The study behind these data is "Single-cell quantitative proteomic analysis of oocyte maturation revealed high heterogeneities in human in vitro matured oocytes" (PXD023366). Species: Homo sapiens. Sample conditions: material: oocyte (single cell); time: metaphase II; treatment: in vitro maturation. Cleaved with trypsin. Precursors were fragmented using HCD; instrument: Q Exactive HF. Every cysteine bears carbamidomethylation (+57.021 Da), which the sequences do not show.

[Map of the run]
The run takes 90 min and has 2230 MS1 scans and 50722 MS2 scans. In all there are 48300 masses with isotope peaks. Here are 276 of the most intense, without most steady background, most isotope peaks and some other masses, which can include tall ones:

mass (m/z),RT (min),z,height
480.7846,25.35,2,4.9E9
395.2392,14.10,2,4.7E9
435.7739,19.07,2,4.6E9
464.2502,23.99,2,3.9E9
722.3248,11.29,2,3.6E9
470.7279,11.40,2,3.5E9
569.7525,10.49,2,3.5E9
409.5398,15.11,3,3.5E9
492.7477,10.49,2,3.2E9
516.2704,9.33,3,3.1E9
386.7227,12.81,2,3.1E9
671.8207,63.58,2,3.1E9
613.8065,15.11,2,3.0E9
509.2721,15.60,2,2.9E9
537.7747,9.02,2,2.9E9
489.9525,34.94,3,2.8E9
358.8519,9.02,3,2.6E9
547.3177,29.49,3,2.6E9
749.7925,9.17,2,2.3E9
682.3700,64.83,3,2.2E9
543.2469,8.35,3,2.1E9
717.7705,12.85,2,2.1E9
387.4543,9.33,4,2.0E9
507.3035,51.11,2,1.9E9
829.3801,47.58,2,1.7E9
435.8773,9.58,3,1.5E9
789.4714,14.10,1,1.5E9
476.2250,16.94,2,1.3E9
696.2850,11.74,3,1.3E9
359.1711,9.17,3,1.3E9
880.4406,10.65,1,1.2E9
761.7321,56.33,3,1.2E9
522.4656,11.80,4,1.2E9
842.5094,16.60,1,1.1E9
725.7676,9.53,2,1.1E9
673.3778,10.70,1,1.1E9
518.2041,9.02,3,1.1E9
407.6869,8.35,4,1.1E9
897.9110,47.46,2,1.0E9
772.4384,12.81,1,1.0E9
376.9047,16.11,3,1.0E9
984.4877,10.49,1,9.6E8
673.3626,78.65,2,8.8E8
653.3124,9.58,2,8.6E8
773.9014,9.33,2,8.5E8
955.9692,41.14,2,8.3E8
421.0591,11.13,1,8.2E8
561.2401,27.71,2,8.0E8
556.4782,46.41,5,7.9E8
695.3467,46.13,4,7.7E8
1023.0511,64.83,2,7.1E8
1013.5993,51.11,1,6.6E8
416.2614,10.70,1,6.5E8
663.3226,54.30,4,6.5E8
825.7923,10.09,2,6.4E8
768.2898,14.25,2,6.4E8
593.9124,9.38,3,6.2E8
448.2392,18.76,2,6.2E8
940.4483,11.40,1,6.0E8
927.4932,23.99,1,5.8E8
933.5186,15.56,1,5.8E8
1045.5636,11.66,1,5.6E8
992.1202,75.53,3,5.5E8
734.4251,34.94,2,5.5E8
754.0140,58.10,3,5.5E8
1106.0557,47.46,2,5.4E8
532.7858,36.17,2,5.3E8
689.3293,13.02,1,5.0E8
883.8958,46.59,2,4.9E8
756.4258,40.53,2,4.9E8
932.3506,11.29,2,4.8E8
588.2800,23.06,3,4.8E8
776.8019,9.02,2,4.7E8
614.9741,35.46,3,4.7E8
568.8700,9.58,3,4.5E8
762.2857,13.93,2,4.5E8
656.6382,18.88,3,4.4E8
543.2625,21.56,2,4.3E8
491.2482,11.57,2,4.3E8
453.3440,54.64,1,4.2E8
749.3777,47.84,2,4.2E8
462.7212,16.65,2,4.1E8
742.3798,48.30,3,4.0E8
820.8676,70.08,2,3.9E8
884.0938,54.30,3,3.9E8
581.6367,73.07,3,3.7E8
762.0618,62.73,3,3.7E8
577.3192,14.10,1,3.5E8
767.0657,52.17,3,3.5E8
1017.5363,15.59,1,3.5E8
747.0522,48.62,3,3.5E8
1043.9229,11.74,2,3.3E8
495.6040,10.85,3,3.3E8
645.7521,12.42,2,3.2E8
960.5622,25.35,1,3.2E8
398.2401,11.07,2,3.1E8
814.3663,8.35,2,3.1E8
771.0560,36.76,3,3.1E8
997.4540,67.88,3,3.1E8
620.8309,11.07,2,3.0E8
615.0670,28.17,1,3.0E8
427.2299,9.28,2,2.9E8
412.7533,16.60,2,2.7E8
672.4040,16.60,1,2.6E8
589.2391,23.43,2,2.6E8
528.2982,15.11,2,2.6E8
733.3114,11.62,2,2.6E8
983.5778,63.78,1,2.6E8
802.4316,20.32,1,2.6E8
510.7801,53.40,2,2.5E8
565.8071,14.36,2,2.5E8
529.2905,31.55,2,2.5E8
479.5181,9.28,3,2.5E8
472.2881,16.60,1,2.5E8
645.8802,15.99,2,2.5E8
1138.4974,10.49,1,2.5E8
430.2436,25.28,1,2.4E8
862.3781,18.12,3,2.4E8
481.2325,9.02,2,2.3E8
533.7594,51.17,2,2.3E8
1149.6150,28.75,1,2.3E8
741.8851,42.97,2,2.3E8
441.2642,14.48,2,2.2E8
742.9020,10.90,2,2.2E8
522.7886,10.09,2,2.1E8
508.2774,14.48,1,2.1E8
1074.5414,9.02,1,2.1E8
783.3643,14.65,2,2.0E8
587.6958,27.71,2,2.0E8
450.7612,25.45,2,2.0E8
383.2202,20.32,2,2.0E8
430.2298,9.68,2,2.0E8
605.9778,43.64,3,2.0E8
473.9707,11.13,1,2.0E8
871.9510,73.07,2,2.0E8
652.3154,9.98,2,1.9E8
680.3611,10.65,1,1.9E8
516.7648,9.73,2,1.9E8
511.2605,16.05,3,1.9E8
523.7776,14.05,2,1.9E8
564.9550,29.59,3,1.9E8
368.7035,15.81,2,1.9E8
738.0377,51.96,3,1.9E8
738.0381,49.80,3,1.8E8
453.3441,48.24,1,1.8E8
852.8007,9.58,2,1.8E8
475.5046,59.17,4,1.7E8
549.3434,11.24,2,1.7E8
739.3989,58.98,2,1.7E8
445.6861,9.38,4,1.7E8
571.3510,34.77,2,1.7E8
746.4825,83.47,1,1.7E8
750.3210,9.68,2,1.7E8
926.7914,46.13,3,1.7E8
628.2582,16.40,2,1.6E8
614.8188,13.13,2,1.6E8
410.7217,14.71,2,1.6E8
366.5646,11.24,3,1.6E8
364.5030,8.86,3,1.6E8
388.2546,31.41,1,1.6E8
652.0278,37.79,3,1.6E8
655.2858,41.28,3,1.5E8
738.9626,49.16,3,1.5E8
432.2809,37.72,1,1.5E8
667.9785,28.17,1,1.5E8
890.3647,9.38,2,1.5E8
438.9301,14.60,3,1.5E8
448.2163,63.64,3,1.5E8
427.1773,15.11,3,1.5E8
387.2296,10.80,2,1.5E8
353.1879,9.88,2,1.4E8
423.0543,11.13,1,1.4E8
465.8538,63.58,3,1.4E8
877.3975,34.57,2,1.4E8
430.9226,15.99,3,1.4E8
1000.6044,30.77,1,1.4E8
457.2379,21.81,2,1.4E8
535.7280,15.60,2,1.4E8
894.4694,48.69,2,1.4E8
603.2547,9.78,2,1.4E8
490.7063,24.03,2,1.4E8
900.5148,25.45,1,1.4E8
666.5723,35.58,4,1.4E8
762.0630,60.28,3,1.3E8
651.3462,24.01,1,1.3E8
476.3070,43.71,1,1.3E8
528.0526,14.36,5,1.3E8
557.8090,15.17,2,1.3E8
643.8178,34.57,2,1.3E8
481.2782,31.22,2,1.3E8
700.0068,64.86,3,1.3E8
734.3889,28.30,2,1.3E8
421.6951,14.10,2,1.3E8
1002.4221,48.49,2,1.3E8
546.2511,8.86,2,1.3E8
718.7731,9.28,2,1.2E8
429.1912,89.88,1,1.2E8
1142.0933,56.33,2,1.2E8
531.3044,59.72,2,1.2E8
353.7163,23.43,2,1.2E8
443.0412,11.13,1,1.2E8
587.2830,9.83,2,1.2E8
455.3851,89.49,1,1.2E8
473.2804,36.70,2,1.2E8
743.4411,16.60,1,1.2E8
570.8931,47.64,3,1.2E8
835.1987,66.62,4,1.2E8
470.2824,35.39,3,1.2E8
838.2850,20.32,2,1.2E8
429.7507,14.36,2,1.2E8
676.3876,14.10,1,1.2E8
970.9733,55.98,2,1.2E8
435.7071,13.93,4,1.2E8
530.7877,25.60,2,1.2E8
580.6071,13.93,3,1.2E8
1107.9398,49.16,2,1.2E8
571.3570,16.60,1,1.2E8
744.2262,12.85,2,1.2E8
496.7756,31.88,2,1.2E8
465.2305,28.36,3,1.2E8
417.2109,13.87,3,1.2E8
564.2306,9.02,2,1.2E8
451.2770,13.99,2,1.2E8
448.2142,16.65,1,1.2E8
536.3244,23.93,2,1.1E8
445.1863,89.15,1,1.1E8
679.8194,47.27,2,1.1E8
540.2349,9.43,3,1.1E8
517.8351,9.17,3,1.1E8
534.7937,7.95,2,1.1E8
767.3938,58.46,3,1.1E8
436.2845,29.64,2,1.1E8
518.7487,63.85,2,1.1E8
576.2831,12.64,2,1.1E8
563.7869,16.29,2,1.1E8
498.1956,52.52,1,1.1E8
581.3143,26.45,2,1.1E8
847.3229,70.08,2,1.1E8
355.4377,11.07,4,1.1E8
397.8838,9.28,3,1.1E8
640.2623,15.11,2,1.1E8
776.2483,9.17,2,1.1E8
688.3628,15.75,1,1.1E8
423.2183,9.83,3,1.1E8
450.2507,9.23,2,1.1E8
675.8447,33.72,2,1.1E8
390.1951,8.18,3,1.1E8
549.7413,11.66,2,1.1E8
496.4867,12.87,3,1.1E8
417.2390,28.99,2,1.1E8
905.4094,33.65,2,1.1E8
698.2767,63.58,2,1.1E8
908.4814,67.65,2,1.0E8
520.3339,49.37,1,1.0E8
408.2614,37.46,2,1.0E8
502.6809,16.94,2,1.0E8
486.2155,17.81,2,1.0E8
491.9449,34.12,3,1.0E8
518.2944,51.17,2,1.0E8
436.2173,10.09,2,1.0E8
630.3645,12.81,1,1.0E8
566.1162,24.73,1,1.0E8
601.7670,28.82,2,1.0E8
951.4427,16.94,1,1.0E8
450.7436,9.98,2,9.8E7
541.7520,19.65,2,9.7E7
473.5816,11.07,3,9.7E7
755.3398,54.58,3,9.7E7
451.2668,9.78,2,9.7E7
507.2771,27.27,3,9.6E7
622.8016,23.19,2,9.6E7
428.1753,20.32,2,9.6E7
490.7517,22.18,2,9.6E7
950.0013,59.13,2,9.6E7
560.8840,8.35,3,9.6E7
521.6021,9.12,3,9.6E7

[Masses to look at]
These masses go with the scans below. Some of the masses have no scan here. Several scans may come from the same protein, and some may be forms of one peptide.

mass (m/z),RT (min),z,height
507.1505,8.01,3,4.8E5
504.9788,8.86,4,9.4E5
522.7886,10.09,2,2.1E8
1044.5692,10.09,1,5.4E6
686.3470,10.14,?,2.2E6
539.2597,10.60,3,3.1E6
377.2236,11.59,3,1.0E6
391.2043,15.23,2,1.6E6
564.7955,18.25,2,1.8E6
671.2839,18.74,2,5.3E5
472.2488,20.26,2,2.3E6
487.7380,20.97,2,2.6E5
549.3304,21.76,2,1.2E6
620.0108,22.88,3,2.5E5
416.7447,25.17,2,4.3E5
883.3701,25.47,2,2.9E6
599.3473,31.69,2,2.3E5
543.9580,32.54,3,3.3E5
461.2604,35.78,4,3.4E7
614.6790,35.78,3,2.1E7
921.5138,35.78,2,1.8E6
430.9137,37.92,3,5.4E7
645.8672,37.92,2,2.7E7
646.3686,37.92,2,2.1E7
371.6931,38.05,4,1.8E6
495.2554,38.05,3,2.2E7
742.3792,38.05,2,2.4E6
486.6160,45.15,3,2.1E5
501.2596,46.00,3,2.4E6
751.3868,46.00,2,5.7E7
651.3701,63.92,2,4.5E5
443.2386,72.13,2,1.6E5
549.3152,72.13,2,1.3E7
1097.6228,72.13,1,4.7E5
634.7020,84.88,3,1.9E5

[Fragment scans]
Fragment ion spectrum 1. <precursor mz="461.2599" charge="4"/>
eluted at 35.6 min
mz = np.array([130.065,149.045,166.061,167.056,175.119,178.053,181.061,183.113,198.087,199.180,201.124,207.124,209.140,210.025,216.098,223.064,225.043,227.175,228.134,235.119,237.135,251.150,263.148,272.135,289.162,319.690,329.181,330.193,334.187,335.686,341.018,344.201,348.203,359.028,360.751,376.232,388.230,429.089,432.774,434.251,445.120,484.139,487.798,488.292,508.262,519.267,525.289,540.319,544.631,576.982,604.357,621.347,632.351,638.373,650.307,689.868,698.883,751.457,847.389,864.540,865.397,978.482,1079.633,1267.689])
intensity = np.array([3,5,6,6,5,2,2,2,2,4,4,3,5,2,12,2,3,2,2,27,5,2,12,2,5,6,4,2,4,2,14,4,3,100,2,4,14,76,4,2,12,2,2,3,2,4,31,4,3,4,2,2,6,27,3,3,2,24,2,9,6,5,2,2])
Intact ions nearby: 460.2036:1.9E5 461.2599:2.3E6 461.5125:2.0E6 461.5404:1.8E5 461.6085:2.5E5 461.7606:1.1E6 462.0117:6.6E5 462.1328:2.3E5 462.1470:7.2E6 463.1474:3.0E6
Proposed sequence: IPHVQGMSQILIHVNR (0.99)
Assigned peaks:
525.29	y4+
638.37	y5+
751.46	y6+
388.23	y3+
263.15	y4++
864.54	y7+
632.35	b6+
319.69	y5++
175.12	y1+
289.16	y2+
978.48	b9+
376.23	y6++
329.18	int. SQI
334.19	int. PHV
432.77	y7++
519.27	int. PHVQG
540.32	y9++
576.98	y15+++
488.29	y8-NH3++
650.31	int. PHVQGM
348.20	b3+
689.87	y12-NH3++
544.63	y14+++
508.26	y4-NH3+
1079.63	y9+
330.19	b3-H2O+
1267.69	y11+
604.36	a6+
621.35	y5-NH3+
272.14	y2-NH3+

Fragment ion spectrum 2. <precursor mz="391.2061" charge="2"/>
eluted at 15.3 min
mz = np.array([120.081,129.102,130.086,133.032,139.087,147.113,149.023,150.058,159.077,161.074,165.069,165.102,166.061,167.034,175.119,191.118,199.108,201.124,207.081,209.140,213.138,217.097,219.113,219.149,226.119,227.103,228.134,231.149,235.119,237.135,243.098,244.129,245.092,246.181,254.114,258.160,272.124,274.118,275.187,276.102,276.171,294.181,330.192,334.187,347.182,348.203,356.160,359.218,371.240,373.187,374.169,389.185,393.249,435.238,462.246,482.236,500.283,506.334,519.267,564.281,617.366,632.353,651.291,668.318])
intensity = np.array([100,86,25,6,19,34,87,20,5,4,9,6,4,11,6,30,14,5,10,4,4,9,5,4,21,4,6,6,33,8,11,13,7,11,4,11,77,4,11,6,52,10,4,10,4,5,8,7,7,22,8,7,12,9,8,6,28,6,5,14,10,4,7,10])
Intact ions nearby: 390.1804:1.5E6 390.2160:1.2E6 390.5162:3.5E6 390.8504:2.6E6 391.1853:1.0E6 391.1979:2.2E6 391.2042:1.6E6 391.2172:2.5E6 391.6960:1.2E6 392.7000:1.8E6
Proposed sequence: IPHVQGM (0.50)
Assigned peaks:
150.06	y1+
668.32	y6+
207.08	y2+
651.29	y6-NH3+
348.20	b3+
330.19	b3-H2O+
632.35	b6+

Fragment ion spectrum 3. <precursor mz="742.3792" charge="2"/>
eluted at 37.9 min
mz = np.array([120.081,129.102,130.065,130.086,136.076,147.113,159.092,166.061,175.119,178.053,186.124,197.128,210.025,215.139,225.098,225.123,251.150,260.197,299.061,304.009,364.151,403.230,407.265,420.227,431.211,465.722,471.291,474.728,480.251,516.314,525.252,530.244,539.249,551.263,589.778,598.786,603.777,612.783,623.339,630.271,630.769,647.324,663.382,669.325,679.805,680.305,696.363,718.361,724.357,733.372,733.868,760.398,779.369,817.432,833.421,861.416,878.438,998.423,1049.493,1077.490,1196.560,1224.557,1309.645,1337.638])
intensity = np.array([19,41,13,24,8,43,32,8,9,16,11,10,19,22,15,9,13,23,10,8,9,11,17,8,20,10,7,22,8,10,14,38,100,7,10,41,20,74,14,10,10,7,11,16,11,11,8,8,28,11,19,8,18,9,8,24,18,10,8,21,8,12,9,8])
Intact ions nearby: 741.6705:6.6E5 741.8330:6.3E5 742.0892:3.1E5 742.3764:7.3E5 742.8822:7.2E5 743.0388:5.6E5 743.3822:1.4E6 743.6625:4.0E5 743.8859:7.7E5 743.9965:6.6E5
Proposed sequence: RFSWFHSEFLK (0.99)
Assigned peaks:
539.25	b8++
612.78	b9++
147.11	y1+
129.10	y1-H2O+
530.24	b8-H2O++
159.09	immonium W
724.36	b5+
861.42	b6+
130.09	y1-NH3+
260.20	y2+
474.73	b7++
1077.49	b8+
431.21	b6++
603.78	b9-H2O++
120.08	immonium F
733.87	prec-NH3++
407.27	y3+
669.33	b10++
225.10	int. HS
623.34	y5+
1224.56	b9+
733.37	prec-H2O++
465.72	b7-H2O++
364.15	int. SEF
1309.65	y10-H2O+
833.42	a6+
1196.56	a9+
1049.49	a8+
1337.64	b10+
760.40	y6+
696.36	a5+

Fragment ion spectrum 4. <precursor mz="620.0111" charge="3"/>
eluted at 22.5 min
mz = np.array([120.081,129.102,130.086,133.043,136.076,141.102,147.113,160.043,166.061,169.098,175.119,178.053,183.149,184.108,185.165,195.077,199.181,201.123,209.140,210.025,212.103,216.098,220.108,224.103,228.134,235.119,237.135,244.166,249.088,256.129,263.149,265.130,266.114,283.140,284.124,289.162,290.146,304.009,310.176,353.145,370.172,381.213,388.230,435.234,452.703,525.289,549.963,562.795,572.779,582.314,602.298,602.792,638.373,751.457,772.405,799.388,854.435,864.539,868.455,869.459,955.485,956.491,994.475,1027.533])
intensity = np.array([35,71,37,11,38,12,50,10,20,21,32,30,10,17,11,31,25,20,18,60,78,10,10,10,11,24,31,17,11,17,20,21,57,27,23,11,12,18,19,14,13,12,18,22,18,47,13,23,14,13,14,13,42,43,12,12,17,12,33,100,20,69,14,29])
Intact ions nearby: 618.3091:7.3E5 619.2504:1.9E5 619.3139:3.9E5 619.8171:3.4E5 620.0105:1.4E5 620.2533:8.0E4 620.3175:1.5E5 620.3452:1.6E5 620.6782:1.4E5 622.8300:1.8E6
Relative to scan 1, this peptide measures about 16.00 Da heavier. The peaks in common include that scan's y1+, y2+, y3+, y4+, y4++, y5+, y6+ and y7+. Shifted by that mass, divided by the ion's charge: scan 1's b9+ to 994.48, y14+++ to 549.96, y15+++ to 582.31.
Proposed sequence: IPHVQGM[+15.9949]SQILIHVNR (0.90)
Assigned peaks:
525.29	y4+
751.46	y6+
638.37	y5+
175.12	y1+
263.15	y4++
388.23	y3+
994.48	b9+
582.31	y15+++
549.96	y14+++
864.54	y7+
289.16	y2+
183.15	a2+

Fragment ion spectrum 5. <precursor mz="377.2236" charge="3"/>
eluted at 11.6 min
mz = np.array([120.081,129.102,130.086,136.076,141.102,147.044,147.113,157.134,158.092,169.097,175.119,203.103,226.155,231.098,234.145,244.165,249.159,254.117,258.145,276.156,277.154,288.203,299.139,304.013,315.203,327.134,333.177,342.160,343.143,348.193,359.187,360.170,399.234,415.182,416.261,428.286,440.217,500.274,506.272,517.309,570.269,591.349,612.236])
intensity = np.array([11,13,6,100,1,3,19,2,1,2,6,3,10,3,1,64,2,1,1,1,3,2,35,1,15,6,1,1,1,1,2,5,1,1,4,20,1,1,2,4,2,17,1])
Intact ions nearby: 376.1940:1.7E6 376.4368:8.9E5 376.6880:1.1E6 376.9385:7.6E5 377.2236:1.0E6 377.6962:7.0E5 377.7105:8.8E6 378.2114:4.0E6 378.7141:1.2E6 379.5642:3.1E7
Proposed sequence: IKEEITQLR (0.90)
Assigned peaks:
175.12	y1+
517.31	y4+
416.26	y3+
288.20	y2+
399.23	y3-NH3+
500.27	b4+
158.09	y1-NH3+

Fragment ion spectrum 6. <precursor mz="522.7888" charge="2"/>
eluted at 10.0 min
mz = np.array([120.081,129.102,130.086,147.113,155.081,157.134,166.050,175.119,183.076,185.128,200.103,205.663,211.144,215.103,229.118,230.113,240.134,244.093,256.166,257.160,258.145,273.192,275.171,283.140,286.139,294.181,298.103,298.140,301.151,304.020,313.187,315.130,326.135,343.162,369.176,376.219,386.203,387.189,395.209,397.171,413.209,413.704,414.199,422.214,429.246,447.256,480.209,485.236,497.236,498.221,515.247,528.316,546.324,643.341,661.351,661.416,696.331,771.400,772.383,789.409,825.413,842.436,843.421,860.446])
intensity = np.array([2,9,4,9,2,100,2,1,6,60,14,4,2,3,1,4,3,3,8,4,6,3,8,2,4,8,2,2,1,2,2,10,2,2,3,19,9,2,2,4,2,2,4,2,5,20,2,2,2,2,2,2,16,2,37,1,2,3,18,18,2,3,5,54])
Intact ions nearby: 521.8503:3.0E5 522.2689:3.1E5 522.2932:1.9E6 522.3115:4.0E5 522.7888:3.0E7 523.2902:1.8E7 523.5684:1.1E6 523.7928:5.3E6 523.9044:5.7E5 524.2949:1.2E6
Proposed sequence: ALAQDVATQK (0.99)
Assigned peaks:
157.13	a2+
185.13	b2+
860.45	y8+
661.35	y6+
447.26	y4+
376.22	y3+
772.38	y7-NH3+
789.41	y7+
546.32	y5+
200.10	int. AQ
315.13	int. AQD
386.20	y7-H2O++
147.11	y1+
129.10	y1-H2O+
275.17	y2+
256.17	b3+
258.15	y2-NH3+
843.42	y8-NH3+
429.25	y4-H2O+
230.11	int. TQ
130.09	y1-NH3+
257.16	y2-H2O+
414.20	int. AQDV
286.14	int. DVA
771.40	y7-H2O+
215.10	int. DV
244.09	int. QD
842.44	y8-H2O+
422.21	y8-NH3++
395.21	y7++
283.14	int. ATQ-H2O
387.19	int. DVAT
643.34	y6-H2O+
313.19	int. LAQ
528.32	y5-H2O+
343.16	int. QDV
301.15	int. ATQ

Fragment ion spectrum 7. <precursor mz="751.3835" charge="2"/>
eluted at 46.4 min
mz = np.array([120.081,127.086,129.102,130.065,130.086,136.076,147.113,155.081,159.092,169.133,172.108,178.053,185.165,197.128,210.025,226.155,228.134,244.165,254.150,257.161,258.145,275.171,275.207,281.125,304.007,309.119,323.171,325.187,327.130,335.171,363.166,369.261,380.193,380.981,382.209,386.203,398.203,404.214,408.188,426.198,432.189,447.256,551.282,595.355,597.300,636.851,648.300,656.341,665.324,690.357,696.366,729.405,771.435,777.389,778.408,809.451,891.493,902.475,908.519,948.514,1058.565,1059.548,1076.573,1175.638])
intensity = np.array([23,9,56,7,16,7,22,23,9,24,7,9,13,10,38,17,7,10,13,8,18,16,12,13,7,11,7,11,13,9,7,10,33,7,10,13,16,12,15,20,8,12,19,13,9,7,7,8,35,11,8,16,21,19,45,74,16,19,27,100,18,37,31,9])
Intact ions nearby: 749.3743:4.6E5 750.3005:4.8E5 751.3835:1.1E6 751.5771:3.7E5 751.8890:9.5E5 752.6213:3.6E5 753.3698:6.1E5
Proposed sequence: GDGPVQGIINFEQK (0.99)
Assigned peaks:
948.51	y8+
129.10	y1-H2O+
778.41	y6+
1059.55	y9-NH3+
665.32	y5+
1076.57	y9+
169.13	int. PV-CO
120.08	immonium F
155.08	int. GP
147.11	y1+
426.20	b5+
551.28	y4+
1058.57	y9-H2O+
258.15	y2-NH3+
130.09	y1-NH3+
891.49	y7+
275.17	y2+
398.20	a5+
408.19	b5-H2O+
386.20	y3-H2O+
254.15	int. GPV
327.13	b4+
404.21	y3+
309.12	b4-H2O+
325.19	int. PVQ
382.21	int. GPVQ
197.13	int. PV
1175.64	y10+
127.09	int. GP-CO
257.16	y2-H2O+
228.13	int. VQ
636.85	y11++
648.30	y5-NH3+

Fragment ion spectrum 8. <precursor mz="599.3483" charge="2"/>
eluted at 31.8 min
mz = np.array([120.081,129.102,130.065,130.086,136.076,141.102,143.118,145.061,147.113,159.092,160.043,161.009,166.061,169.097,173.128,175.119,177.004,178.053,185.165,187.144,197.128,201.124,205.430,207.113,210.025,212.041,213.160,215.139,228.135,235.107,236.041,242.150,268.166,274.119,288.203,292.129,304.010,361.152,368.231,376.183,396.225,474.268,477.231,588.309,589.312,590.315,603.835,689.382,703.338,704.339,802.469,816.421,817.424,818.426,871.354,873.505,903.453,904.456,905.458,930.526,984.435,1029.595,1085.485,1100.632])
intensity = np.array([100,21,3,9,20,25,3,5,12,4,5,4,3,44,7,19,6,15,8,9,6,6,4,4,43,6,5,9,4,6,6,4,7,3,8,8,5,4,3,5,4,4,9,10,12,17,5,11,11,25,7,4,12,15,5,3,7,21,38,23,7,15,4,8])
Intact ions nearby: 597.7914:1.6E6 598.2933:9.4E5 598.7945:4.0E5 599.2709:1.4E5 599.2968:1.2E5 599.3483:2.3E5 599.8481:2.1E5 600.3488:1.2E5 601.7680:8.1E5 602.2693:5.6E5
Proposed sequence: PAVGAIVLTGGDK (0.99)
Assigned peaks:
169.10	b2+
141.10	a2+
930.53	y10+
129.10	y1-H2O+
590.32	y6+
1029.60	y11+
147.11	y1+
689.38	y7+
477.23	y5+
130.09	y1-NH3+
1100.63	y12+
268.17	b3+
802.47	y8+
376.18	y4+
396.23	b5+
228.14	int. AVG
242.15	int. GAI
873.51	y9+
368.23	a5+

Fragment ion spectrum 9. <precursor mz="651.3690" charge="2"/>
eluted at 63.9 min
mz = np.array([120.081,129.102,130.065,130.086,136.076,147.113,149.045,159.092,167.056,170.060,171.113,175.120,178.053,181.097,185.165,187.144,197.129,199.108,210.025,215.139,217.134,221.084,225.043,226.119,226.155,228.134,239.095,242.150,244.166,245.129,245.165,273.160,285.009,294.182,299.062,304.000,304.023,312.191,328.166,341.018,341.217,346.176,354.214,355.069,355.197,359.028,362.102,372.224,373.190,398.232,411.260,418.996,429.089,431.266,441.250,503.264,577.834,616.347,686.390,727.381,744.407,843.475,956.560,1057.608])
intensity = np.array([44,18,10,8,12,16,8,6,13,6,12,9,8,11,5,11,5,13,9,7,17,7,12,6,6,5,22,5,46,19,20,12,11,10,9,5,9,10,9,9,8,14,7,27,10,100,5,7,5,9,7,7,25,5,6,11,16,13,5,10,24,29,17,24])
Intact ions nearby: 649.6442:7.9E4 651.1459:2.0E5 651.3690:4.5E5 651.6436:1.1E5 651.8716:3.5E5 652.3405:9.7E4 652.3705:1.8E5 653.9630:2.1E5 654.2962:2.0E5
Proposed sequence: FPTLVQLMQPK (0.99)
Assigned peaks:
244.17	y2+
120.08	immonium F
843.48	y7+
744.41	y6+
1057.61	y9+
245.13	b2+
129.10	y1-H2O+
217.13	a2+
956.56	y8+
577.83	y10++
147.11	y1+
346.18	b3+
616.35	y5+
503.26	y4+
312.19	int. PTL
294.18	int. PTL-H2O
355.20	y3-NH3+
727.38	y6-NH3+
328.17	b3-H2O+
130.09	y1-NH3+
341.22	int. LVQ
354.21	y3-H2O+
411.26	int. PTLV
372.22	y3+
441.25	b4-H2O+
226.16	y2-H2O+
373.19	int. QLM
686.39	b6+

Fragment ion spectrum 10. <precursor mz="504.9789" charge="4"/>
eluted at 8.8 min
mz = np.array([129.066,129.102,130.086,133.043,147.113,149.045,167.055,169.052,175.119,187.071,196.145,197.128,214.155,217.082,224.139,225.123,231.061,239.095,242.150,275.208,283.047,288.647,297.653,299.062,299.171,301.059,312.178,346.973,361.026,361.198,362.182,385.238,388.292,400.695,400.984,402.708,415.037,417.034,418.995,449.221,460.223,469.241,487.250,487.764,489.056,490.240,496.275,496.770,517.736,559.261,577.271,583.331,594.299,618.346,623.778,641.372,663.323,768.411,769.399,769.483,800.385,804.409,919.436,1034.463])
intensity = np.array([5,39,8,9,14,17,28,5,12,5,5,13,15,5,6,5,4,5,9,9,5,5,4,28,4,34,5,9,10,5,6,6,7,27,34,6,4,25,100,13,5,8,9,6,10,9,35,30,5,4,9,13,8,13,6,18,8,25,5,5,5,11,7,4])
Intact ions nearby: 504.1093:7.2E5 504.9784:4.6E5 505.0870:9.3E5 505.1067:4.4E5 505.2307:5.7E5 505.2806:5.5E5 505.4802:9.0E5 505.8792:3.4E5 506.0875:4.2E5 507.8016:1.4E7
Proposed sequence: QLHQSCQTDDGEDDLKK (0.99)
Assigned peaks:
129.10	y1-H2O+
214.16	a2+
147.11	y1+
618.35	y5+
804.41	y7+
133.04	immonium C(cam)
242.15	b2+
577.27	b5-NH3+
490.24	b4-NH3+
275.21	y2+
130.09	y1-NH3+
594.30	b5+
919.44	y8+
388.29	y3+
224.14	b2-H2O+
402.71	y7++
362.18	b3-NH3+
623.78	y11-NH3++
288.65	b5-H2O++
517.74	y9++
460.22	y8++
225.12	b2-NH3+
361.20	b3-H2O+
1034.46	y9+
297.65	b5++

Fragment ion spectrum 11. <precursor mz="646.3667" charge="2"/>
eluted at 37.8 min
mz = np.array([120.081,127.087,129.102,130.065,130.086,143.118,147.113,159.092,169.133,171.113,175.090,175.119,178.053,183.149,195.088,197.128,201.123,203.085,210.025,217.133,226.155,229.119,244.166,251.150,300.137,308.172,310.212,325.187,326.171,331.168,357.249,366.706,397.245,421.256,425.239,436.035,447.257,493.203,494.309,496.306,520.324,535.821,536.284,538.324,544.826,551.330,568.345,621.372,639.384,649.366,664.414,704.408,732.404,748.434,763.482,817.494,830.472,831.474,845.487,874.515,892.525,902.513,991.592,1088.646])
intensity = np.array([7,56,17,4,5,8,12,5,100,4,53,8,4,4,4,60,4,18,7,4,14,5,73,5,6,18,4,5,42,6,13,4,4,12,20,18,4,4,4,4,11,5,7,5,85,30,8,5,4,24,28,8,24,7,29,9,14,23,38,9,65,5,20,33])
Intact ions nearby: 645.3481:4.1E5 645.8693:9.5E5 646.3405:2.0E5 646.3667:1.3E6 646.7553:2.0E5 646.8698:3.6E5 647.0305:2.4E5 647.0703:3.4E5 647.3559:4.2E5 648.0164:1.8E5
Proposed sequence: AMPVEVLGHLPK as its M+1 isotope (0.99)
Assigned peaks:
169.13	int. PV-CO
544.83	y10++
244.17	y2+
892.53	y8+
197.13	int. PV
175.09	a2+
326.17	int. PVE
1088.65	y10+
551.33	y5+
763.48	y7+
664.41	y6+
425.24	int. PVEV
991.59	y9+
308.17	int. LGH
203.09	b2+
129.10	y1-H2O+
226.16	y2-H2O+
357.25	y3+
421.26	int. LGHL
147.11	y1+
874.52	y8-H2O+
143.12	int. LG-CO
300.14	b3+
251.15	int. HL
538.32	int. PVEVL
535.82	y10-H2O++
229.12	int. VE
130.09	y1-NH3+
494.31	y4+
171.11	int. LG
201.12	int. VE-CO
195.09	int. GH

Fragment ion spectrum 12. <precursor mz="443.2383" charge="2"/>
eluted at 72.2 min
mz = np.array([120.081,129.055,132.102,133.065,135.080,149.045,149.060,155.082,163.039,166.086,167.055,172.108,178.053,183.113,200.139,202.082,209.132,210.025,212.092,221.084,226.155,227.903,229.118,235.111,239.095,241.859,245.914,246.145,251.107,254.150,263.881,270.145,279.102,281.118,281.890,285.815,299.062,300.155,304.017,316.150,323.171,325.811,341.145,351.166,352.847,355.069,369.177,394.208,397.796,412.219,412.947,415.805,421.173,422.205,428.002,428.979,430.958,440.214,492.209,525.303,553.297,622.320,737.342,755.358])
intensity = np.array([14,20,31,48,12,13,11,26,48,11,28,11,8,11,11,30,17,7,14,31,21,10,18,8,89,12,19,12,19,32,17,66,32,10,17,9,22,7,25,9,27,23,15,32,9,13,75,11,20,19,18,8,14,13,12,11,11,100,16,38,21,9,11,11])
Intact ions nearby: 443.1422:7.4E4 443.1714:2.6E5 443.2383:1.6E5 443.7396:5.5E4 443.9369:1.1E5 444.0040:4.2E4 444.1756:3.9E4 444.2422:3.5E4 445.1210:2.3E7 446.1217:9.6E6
Proposed sequence: PGVDALSNI (0.99)
Assigned peaks:
440.21	b5+
369.18	b4+
525.30	a6+
351.17	b4-H2O+
254.15	b3+
132.10	y1+
155.08	b2+
553.30	b6+
226.16	a3+
412.22	a5+
229.12	y2-NH3+
422.21	b5-H2O+
246.15	y2+
737.34	b8-NH3+
622.32	b7-H2O+
316.15	y3-NH3+
300.16	int. DAL

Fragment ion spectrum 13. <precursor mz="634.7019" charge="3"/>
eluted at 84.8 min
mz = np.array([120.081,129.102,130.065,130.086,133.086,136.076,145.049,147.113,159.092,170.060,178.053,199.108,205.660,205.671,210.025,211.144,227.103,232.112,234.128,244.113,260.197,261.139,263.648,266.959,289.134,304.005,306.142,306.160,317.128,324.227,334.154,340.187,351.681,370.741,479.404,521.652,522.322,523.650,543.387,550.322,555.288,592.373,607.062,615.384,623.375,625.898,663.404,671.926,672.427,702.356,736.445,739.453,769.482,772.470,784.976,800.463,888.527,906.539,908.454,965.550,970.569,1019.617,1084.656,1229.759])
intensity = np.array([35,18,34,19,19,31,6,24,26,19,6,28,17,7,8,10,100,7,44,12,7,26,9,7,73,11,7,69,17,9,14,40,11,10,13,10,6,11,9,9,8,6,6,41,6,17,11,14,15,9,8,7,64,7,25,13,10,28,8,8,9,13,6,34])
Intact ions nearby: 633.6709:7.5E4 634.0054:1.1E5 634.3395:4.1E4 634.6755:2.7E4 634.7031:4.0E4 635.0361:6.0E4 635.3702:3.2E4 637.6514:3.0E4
Proposed sequence: WFPELPLLHPEIGLLK (0.99)
Assigned peaks:
306.16	a2+
769.48	y7+
615.38	y11++
340.19	int. PEL
120.08	immonium F
1229.76	y11+
906.54	y8+
159.09	immonium W
784.98	y14++
147.11	y1+
130.09	y1-NH3+
129.10	y1-H2O+
672.43	y6+
334.15	b2+
671.93	y12++
1019.62	y9+
523.65	y14+++
663.40	int. PELPLL
888.53	y8-H2O+
543.39	y5+
324.23	int. LPL
550.32	int. PELPL
736.45	y13++
260.20	y2+
623.38	int. PEIGLL

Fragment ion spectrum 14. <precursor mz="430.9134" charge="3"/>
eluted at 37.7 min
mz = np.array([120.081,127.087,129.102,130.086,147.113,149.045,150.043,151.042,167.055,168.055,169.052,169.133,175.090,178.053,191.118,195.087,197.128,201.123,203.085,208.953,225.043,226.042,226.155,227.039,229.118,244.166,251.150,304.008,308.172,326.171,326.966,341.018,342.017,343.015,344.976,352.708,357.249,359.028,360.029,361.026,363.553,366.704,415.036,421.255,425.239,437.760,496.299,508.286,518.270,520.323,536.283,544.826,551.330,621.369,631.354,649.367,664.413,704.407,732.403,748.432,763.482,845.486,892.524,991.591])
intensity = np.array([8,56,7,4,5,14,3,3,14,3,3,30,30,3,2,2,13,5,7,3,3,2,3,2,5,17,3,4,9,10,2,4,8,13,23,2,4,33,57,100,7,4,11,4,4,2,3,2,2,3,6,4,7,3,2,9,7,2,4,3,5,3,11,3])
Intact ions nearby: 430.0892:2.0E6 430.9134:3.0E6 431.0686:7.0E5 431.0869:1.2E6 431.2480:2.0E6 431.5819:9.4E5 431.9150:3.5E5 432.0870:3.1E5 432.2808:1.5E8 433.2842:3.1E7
Proposed sequence: AMPVEVLGHLPK (0.99)
Assigned peaks:
175.09	a2+
244.17	y2+
892.52	y8+
664.41	y6+
363.55	y10+++
551.33	y5+
203.09	b2+
129.10	y1-H2O+
763.48	y7+
147.11	y1+
425.24	prec-NH3+++
544.83	y10++
357.25	y3+
130.09	y1-NH3+
496.30	y9++
226.16	y2-H2O+
991.59	y9+
437.76	y8-H2O++

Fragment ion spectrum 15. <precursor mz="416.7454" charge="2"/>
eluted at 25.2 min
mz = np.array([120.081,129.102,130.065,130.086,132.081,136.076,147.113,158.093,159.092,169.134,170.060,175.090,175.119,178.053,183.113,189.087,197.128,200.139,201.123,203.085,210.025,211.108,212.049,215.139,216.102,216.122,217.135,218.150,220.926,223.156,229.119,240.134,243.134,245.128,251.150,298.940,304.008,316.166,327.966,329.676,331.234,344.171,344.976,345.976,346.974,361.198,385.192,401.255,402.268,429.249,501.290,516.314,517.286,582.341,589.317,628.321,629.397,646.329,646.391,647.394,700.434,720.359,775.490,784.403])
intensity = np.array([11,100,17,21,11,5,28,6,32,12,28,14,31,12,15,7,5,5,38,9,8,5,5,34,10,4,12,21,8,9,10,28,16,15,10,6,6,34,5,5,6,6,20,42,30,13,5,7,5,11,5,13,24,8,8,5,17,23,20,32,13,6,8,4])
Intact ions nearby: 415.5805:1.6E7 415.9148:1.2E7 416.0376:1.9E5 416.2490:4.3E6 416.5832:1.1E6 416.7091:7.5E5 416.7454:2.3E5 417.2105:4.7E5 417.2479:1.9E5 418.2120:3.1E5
Proposed sequence: ITASEALK (0.35) or MALVLER as its M+1 isotope (0.25)
Assigned peaks (top candidate):
129.10	y1-H2O+
215.14	b2+
147.11	y1+
130.09	y1-NH3+
331.23	y3+
197.13	b2-H2O+

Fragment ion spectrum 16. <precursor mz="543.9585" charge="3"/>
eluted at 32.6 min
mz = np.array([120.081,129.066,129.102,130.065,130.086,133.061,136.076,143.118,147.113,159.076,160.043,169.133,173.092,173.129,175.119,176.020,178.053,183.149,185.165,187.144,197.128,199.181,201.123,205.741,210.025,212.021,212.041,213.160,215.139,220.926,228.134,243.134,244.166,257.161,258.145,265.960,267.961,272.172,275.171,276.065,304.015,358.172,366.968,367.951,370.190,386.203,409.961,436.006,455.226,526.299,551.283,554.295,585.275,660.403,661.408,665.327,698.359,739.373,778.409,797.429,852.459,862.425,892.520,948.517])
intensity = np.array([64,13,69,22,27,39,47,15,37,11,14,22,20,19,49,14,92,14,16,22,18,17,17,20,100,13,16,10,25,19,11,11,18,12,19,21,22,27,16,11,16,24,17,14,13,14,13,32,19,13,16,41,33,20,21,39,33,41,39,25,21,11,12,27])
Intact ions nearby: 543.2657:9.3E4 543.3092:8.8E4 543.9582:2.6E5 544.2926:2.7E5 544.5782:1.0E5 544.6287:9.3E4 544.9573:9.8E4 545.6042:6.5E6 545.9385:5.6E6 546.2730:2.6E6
Relative to scan 7, this peptide measures about 128.10 Da heavier. The peaks in common include scan 7's y1+, y2+, y4+, y5+, y6+ and y8+. Moved by the same mass: that scan's b4+ to 455.23 (b5+ here), b5+ to 554.30 (b6+ here).
Proposed sequence: KGDGPVQGIINFEQK (0.99)
Assigned peaks:
129.10	y1-H2O+
120.08	immonium F
554.30	b6+
739.37	b8+
778.41	y6+
665.33	y5+
147.11	y1+
130.09	y1-NH3+
948.52	y8+
358.17	b4+
852.46	b9+
258.15	y2-NH3+
455.23	b5+
551.28	y4+
275.17	y2+
386.20	y3-H2O+
526.30	a6+
370.19	b8++
257.16	y2-H2O+

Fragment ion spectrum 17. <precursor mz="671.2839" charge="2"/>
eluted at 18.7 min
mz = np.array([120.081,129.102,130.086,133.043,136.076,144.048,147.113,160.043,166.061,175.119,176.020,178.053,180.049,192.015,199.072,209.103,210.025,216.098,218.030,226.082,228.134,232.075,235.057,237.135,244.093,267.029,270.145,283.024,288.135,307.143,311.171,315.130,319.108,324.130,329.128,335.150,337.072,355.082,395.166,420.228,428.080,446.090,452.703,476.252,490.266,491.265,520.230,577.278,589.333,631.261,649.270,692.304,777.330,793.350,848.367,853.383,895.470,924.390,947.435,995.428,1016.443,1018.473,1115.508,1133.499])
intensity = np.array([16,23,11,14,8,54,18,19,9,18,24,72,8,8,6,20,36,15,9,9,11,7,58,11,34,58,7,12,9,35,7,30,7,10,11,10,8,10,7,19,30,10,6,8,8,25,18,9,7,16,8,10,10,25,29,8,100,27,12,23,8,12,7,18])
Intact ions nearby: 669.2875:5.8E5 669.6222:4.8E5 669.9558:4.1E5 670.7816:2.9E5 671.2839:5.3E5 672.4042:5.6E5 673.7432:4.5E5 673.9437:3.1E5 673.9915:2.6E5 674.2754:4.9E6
Proposed sequence: VSCAMTDEICR (0.90)
Assigned peaks:
924.39	y7+
793.35	y6+
995.43	y8+
175.12	y1+
133.04	immonium C(cam)
329.13	b3-H2O+
692.30	y5+
335.15	y2+
577.28	y4+

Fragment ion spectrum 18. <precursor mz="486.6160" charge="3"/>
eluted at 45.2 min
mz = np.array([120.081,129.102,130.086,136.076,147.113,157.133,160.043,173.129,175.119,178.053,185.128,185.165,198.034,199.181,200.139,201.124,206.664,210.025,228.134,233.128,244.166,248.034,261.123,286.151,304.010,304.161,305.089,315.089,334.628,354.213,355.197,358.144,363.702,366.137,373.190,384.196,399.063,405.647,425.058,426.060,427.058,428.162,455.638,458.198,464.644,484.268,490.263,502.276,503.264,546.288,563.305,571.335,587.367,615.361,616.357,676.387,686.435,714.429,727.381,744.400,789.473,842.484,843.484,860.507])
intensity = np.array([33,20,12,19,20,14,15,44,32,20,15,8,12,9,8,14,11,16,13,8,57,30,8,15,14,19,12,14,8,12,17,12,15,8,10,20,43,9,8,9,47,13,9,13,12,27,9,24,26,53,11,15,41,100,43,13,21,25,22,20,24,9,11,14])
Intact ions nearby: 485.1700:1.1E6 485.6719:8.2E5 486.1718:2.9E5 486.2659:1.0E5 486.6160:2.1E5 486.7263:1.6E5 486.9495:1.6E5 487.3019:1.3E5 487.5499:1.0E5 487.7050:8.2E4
Compared with scan 9, the neutral mass is about 156.10 Da heavier. Shared peaks include that scan's y1+, y2+, y4+, y6+ and y7+. Shifted by that mass: scan 9's b3+ to 502.28 (b4+ here), b6+ to 842.48 (b7+ here).
Proposed sequence: RFPTLVQLMQPK (0.99)
Assigned peaks:
615.36	b5+
244.17	y2+
587.37	a5+
120.08	immonium F
484.27	b4-H2O+
503.26	y4+
714.43	b6+
502.28	b4+
727.38	y6-NH3+
686.44	a6+
129.10	y1-H2O+
147.11	y1+
744.40	y6+
355.20	y3-NH3+
130.09	y1-NH3+
354.21	y3-H2O+
843.48	y7+
373.19	int. QLM
842.48	b7+

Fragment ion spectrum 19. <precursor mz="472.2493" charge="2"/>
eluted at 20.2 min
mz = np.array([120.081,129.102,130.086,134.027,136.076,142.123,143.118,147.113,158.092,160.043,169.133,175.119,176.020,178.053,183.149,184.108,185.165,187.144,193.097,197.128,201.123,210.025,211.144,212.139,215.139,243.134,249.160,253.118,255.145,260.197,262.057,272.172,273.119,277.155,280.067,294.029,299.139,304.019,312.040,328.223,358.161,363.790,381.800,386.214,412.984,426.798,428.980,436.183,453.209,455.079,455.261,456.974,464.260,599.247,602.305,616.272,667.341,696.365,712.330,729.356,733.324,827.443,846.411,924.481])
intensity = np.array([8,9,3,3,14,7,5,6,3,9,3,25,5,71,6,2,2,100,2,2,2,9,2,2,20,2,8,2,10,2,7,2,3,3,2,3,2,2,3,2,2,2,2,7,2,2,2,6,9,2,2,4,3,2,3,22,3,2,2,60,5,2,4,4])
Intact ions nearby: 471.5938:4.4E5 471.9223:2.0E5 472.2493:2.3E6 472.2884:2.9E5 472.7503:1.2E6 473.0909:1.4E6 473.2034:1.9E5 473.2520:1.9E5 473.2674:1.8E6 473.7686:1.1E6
Proposed sequence: TILYYDR (0.95)
Assigned peaks:
187.14	a2+
729.36	y5+
175.12	y1+
616.27	y4+
215.14	b2+
136.08	immonium Y
453.21	y3+
249.16	int. LY-CO
436.18	y3-NH3+
158.09	y1-NH3+
277.16	int. LY
273.12	y2-NH3+
599.25	y4-NH3+
712.33	y5-NH3+
197.13	b2-H2O+
328.22	b3+

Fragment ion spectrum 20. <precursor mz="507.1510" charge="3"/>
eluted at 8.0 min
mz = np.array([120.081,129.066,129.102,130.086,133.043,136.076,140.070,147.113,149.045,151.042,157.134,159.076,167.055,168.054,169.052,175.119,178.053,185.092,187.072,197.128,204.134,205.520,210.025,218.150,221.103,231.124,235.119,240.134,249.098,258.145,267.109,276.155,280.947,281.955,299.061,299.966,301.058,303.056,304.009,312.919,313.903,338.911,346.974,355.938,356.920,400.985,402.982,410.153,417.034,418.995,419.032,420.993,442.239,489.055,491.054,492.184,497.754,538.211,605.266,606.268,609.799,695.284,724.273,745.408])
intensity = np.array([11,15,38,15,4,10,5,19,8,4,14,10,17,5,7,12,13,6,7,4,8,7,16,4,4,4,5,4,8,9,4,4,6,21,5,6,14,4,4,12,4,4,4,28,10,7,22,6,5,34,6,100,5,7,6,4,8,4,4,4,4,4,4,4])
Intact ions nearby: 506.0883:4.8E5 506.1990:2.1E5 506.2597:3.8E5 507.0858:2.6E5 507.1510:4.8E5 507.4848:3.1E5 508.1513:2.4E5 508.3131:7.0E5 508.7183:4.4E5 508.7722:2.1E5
Proposed sequence: no confident match

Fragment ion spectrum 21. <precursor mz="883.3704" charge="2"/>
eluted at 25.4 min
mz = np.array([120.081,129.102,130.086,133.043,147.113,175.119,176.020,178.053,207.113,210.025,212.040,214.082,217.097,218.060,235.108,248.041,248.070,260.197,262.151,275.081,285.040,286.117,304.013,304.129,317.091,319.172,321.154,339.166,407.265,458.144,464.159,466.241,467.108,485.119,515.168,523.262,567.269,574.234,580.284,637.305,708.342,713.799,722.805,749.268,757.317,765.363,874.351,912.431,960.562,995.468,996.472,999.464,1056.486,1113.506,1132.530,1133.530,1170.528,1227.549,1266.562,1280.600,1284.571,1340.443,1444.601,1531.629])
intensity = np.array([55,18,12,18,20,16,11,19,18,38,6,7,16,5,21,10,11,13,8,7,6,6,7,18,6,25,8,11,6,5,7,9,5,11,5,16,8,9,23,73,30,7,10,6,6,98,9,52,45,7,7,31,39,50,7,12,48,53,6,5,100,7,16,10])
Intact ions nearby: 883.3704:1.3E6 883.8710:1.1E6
Proposed sequence: FSSCGGGGGSFGAGGGFGSR (0.99)
Assigned peaks:
1284.57	y16+
765.36	y9+
637.31	y7+
120.08	immonium F
1227.55	y15+
912.43	y10+
1113.51	y13+
1170.53	y14+
1056.49	y12+
999.46	y11+
708.34	y8+
319.17	y3+
580.28	y6+
235.11	b2+
133.04	immonium C(cam)
304.13	b3-H2O+
207.11	a2+
523.26	y5+
1444.60	y17+
175.12	y1+
217.10	b2-H2O+
248.07	int. SC
1531.63	y18+
722.81	y17++
466.24	y4+
262.15	y2+
713.80	y17-H2O++
275.08	int. CGG
464.16	b4-H2O+
1266.56	y16-H2O+
749.27	b9-H2O+
757.32	y18-H2O++
218.06	int. CG

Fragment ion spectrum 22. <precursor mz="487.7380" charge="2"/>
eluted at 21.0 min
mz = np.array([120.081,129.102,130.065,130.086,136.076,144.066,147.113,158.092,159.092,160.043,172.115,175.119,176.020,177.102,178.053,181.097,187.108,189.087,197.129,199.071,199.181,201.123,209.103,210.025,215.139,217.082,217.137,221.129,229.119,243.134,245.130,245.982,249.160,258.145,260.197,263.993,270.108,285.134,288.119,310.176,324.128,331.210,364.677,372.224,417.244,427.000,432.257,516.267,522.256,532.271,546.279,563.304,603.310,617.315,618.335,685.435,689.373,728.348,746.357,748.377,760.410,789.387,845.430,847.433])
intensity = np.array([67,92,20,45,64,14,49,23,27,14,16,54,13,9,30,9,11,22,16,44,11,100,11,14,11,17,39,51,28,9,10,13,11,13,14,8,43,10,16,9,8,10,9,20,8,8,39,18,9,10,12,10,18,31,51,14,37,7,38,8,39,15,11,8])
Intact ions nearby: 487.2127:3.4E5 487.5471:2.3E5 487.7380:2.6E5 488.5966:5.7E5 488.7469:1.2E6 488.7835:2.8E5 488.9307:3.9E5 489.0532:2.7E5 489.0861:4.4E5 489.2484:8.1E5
Proposed sequence: DIETGFHR (0.98)
Assigned peaks:
201.12	a2+
120.08	immonium F
175.12	y1+
270.11	int. ETG-H2O
746.36	y6+
617.32	y5+
229.12	b2+
158.09	y1-NH3+
516.27	y4+
288.12	int. ETG
364.68	y6-H2O++
728.35	y6-H2O+

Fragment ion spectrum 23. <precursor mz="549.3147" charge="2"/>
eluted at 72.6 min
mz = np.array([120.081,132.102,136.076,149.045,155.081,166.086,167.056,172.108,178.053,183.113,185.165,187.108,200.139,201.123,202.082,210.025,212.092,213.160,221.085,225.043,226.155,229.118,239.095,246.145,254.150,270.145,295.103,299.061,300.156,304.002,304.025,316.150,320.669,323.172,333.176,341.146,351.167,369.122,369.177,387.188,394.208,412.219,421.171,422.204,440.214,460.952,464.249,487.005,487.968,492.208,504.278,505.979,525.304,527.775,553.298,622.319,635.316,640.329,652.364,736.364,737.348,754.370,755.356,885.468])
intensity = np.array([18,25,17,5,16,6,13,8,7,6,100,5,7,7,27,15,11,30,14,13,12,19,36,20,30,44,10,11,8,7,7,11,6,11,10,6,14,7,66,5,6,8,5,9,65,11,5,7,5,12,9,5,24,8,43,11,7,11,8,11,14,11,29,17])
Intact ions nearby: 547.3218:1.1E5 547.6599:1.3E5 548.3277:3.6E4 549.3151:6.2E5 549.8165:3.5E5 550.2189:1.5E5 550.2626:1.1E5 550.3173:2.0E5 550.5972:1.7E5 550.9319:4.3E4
Relative to scan 12, this peptide measures about 212.15 Da heavier. The two peak together, so the shorter may have broken off the longer in the ion source. Recurring here: that scan's y1+ and y2+. Shifted by that mass: that scan's b5+ to 652.36 (b7+ here).
Proposed sequence: VLPGVDALSNI (0.99)
Assigned peaks:
185.17	a2+
369.18	int. PGVD
440.21	int. PGVDA
553.30	int. PGVDAL
213.16	b2+
254.15	int. PGV
132.10	y1+
246.15	y2+
229.12	y2-NH3+
885.47	y9+
316.15	y3-NH3+
333.18	y3+
300.16	int. DAL
652.36	b7+
387.19	int. DALS

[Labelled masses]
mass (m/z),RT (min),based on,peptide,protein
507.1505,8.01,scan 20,not assigned,-
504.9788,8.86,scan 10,QLHQSCQTDDGEDDLKK,COPS2
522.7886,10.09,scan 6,ALAQDVATQK,KHDC3L
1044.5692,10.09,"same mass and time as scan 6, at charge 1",ALAQDVATQK,KHDC3L
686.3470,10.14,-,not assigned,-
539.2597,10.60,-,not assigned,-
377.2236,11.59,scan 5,IKEEITQLR,STK31
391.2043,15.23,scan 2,IPHVQGM (only a guess),"KHDC3L, if the peptide is right"
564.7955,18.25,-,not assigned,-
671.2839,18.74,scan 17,VSCAMTDEICR,MFN1
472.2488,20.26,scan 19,TILYYDR,KHK
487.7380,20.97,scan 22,DIETGFHR,SUGT1
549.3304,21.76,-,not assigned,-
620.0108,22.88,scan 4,IPHVQGM[+15.9949]SQILIHVNR,KHDC3L
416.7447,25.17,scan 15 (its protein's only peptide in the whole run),ITASEALK (only a guess),"CAMK2D, if the peptide is right (rests on one peptide)"
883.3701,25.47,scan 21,FSSCGGGGGSFGAGGGFGSR,"KRT1 (or a close relative), a contaminant"
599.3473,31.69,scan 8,PAVGAIVLTGGDK,ECHS1
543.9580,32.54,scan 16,KGDGPVQGIINFEQK,SOD1
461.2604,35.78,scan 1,IPHVQGMSQILIHVNR,KHDC3L
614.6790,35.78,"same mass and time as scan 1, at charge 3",IPHVQGMSQILIHVNR,KHDC3L
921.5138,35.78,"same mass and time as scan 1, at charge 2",IPHVQGMSQILIHVNR,KHDC3L
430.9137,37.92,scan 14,AMPVEVLGHLPK,KHDC3L
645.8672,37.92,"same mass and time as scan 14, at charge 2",AMPVEVLGHLPK,KHDC3L
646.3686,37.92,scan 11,AMPVEVLGHLPK as its M+1 isotope,KHDC3L
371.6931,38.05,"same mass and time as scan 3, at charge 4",RFSWFHSEFLK,KHDC3L
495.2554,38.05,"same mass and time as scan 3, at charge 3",RFSWFHSEFLK,KHDC3L
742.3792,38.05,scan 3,RFSWFHSEFLK,KHDC3L
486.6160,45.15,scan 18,RFPTLVQLMQPK,KHDC3L
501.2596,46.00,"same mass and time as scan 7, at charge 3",GDGPVQGIINFEQK,SOD1
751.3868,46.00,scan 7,GDGPVQGIINFEQK,SOD1
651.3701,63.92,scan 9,FPTLVQLMQPK,KHDC3L
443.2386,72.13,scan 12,PGVDALSNI,PGK1
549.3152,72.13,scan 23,VLPGVDALSNI,PGK1
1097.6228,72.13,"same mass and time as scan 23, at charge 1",VLPGVDALSNI,PGK1
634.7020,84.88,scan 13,WFPELPLLHPEIGLLK,STK31

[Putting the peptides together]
- Scans 1, 3, 4, 6, 9, 11, 14 and 18: 6 peptides of KH domain-containing protein 3 (KHDC3L, Q587J8). These scans cover residues 6-40, 63-78 and 121-130 of its 217 residues. Scan 2 may belong here too.
- Scans 5 and 13: 2 peptides of Serine/threonine-protein kinase 31 (STK31, Q9BXU1). These scans cover residues 667-675 and 699-714 of its 1019 residues.
- Scans 7 and 16: 2 peptides of Superoxide dismutase [Cu-Zn] (SOD1, P00441). These scans cover residues 10-24 of its 154 residues.
- Scans 12 and 23: 2 peptides of Phosphoglycerate kinase 1 (PGK1, P00558). These scans cover residues 407-417 of its 417 residues.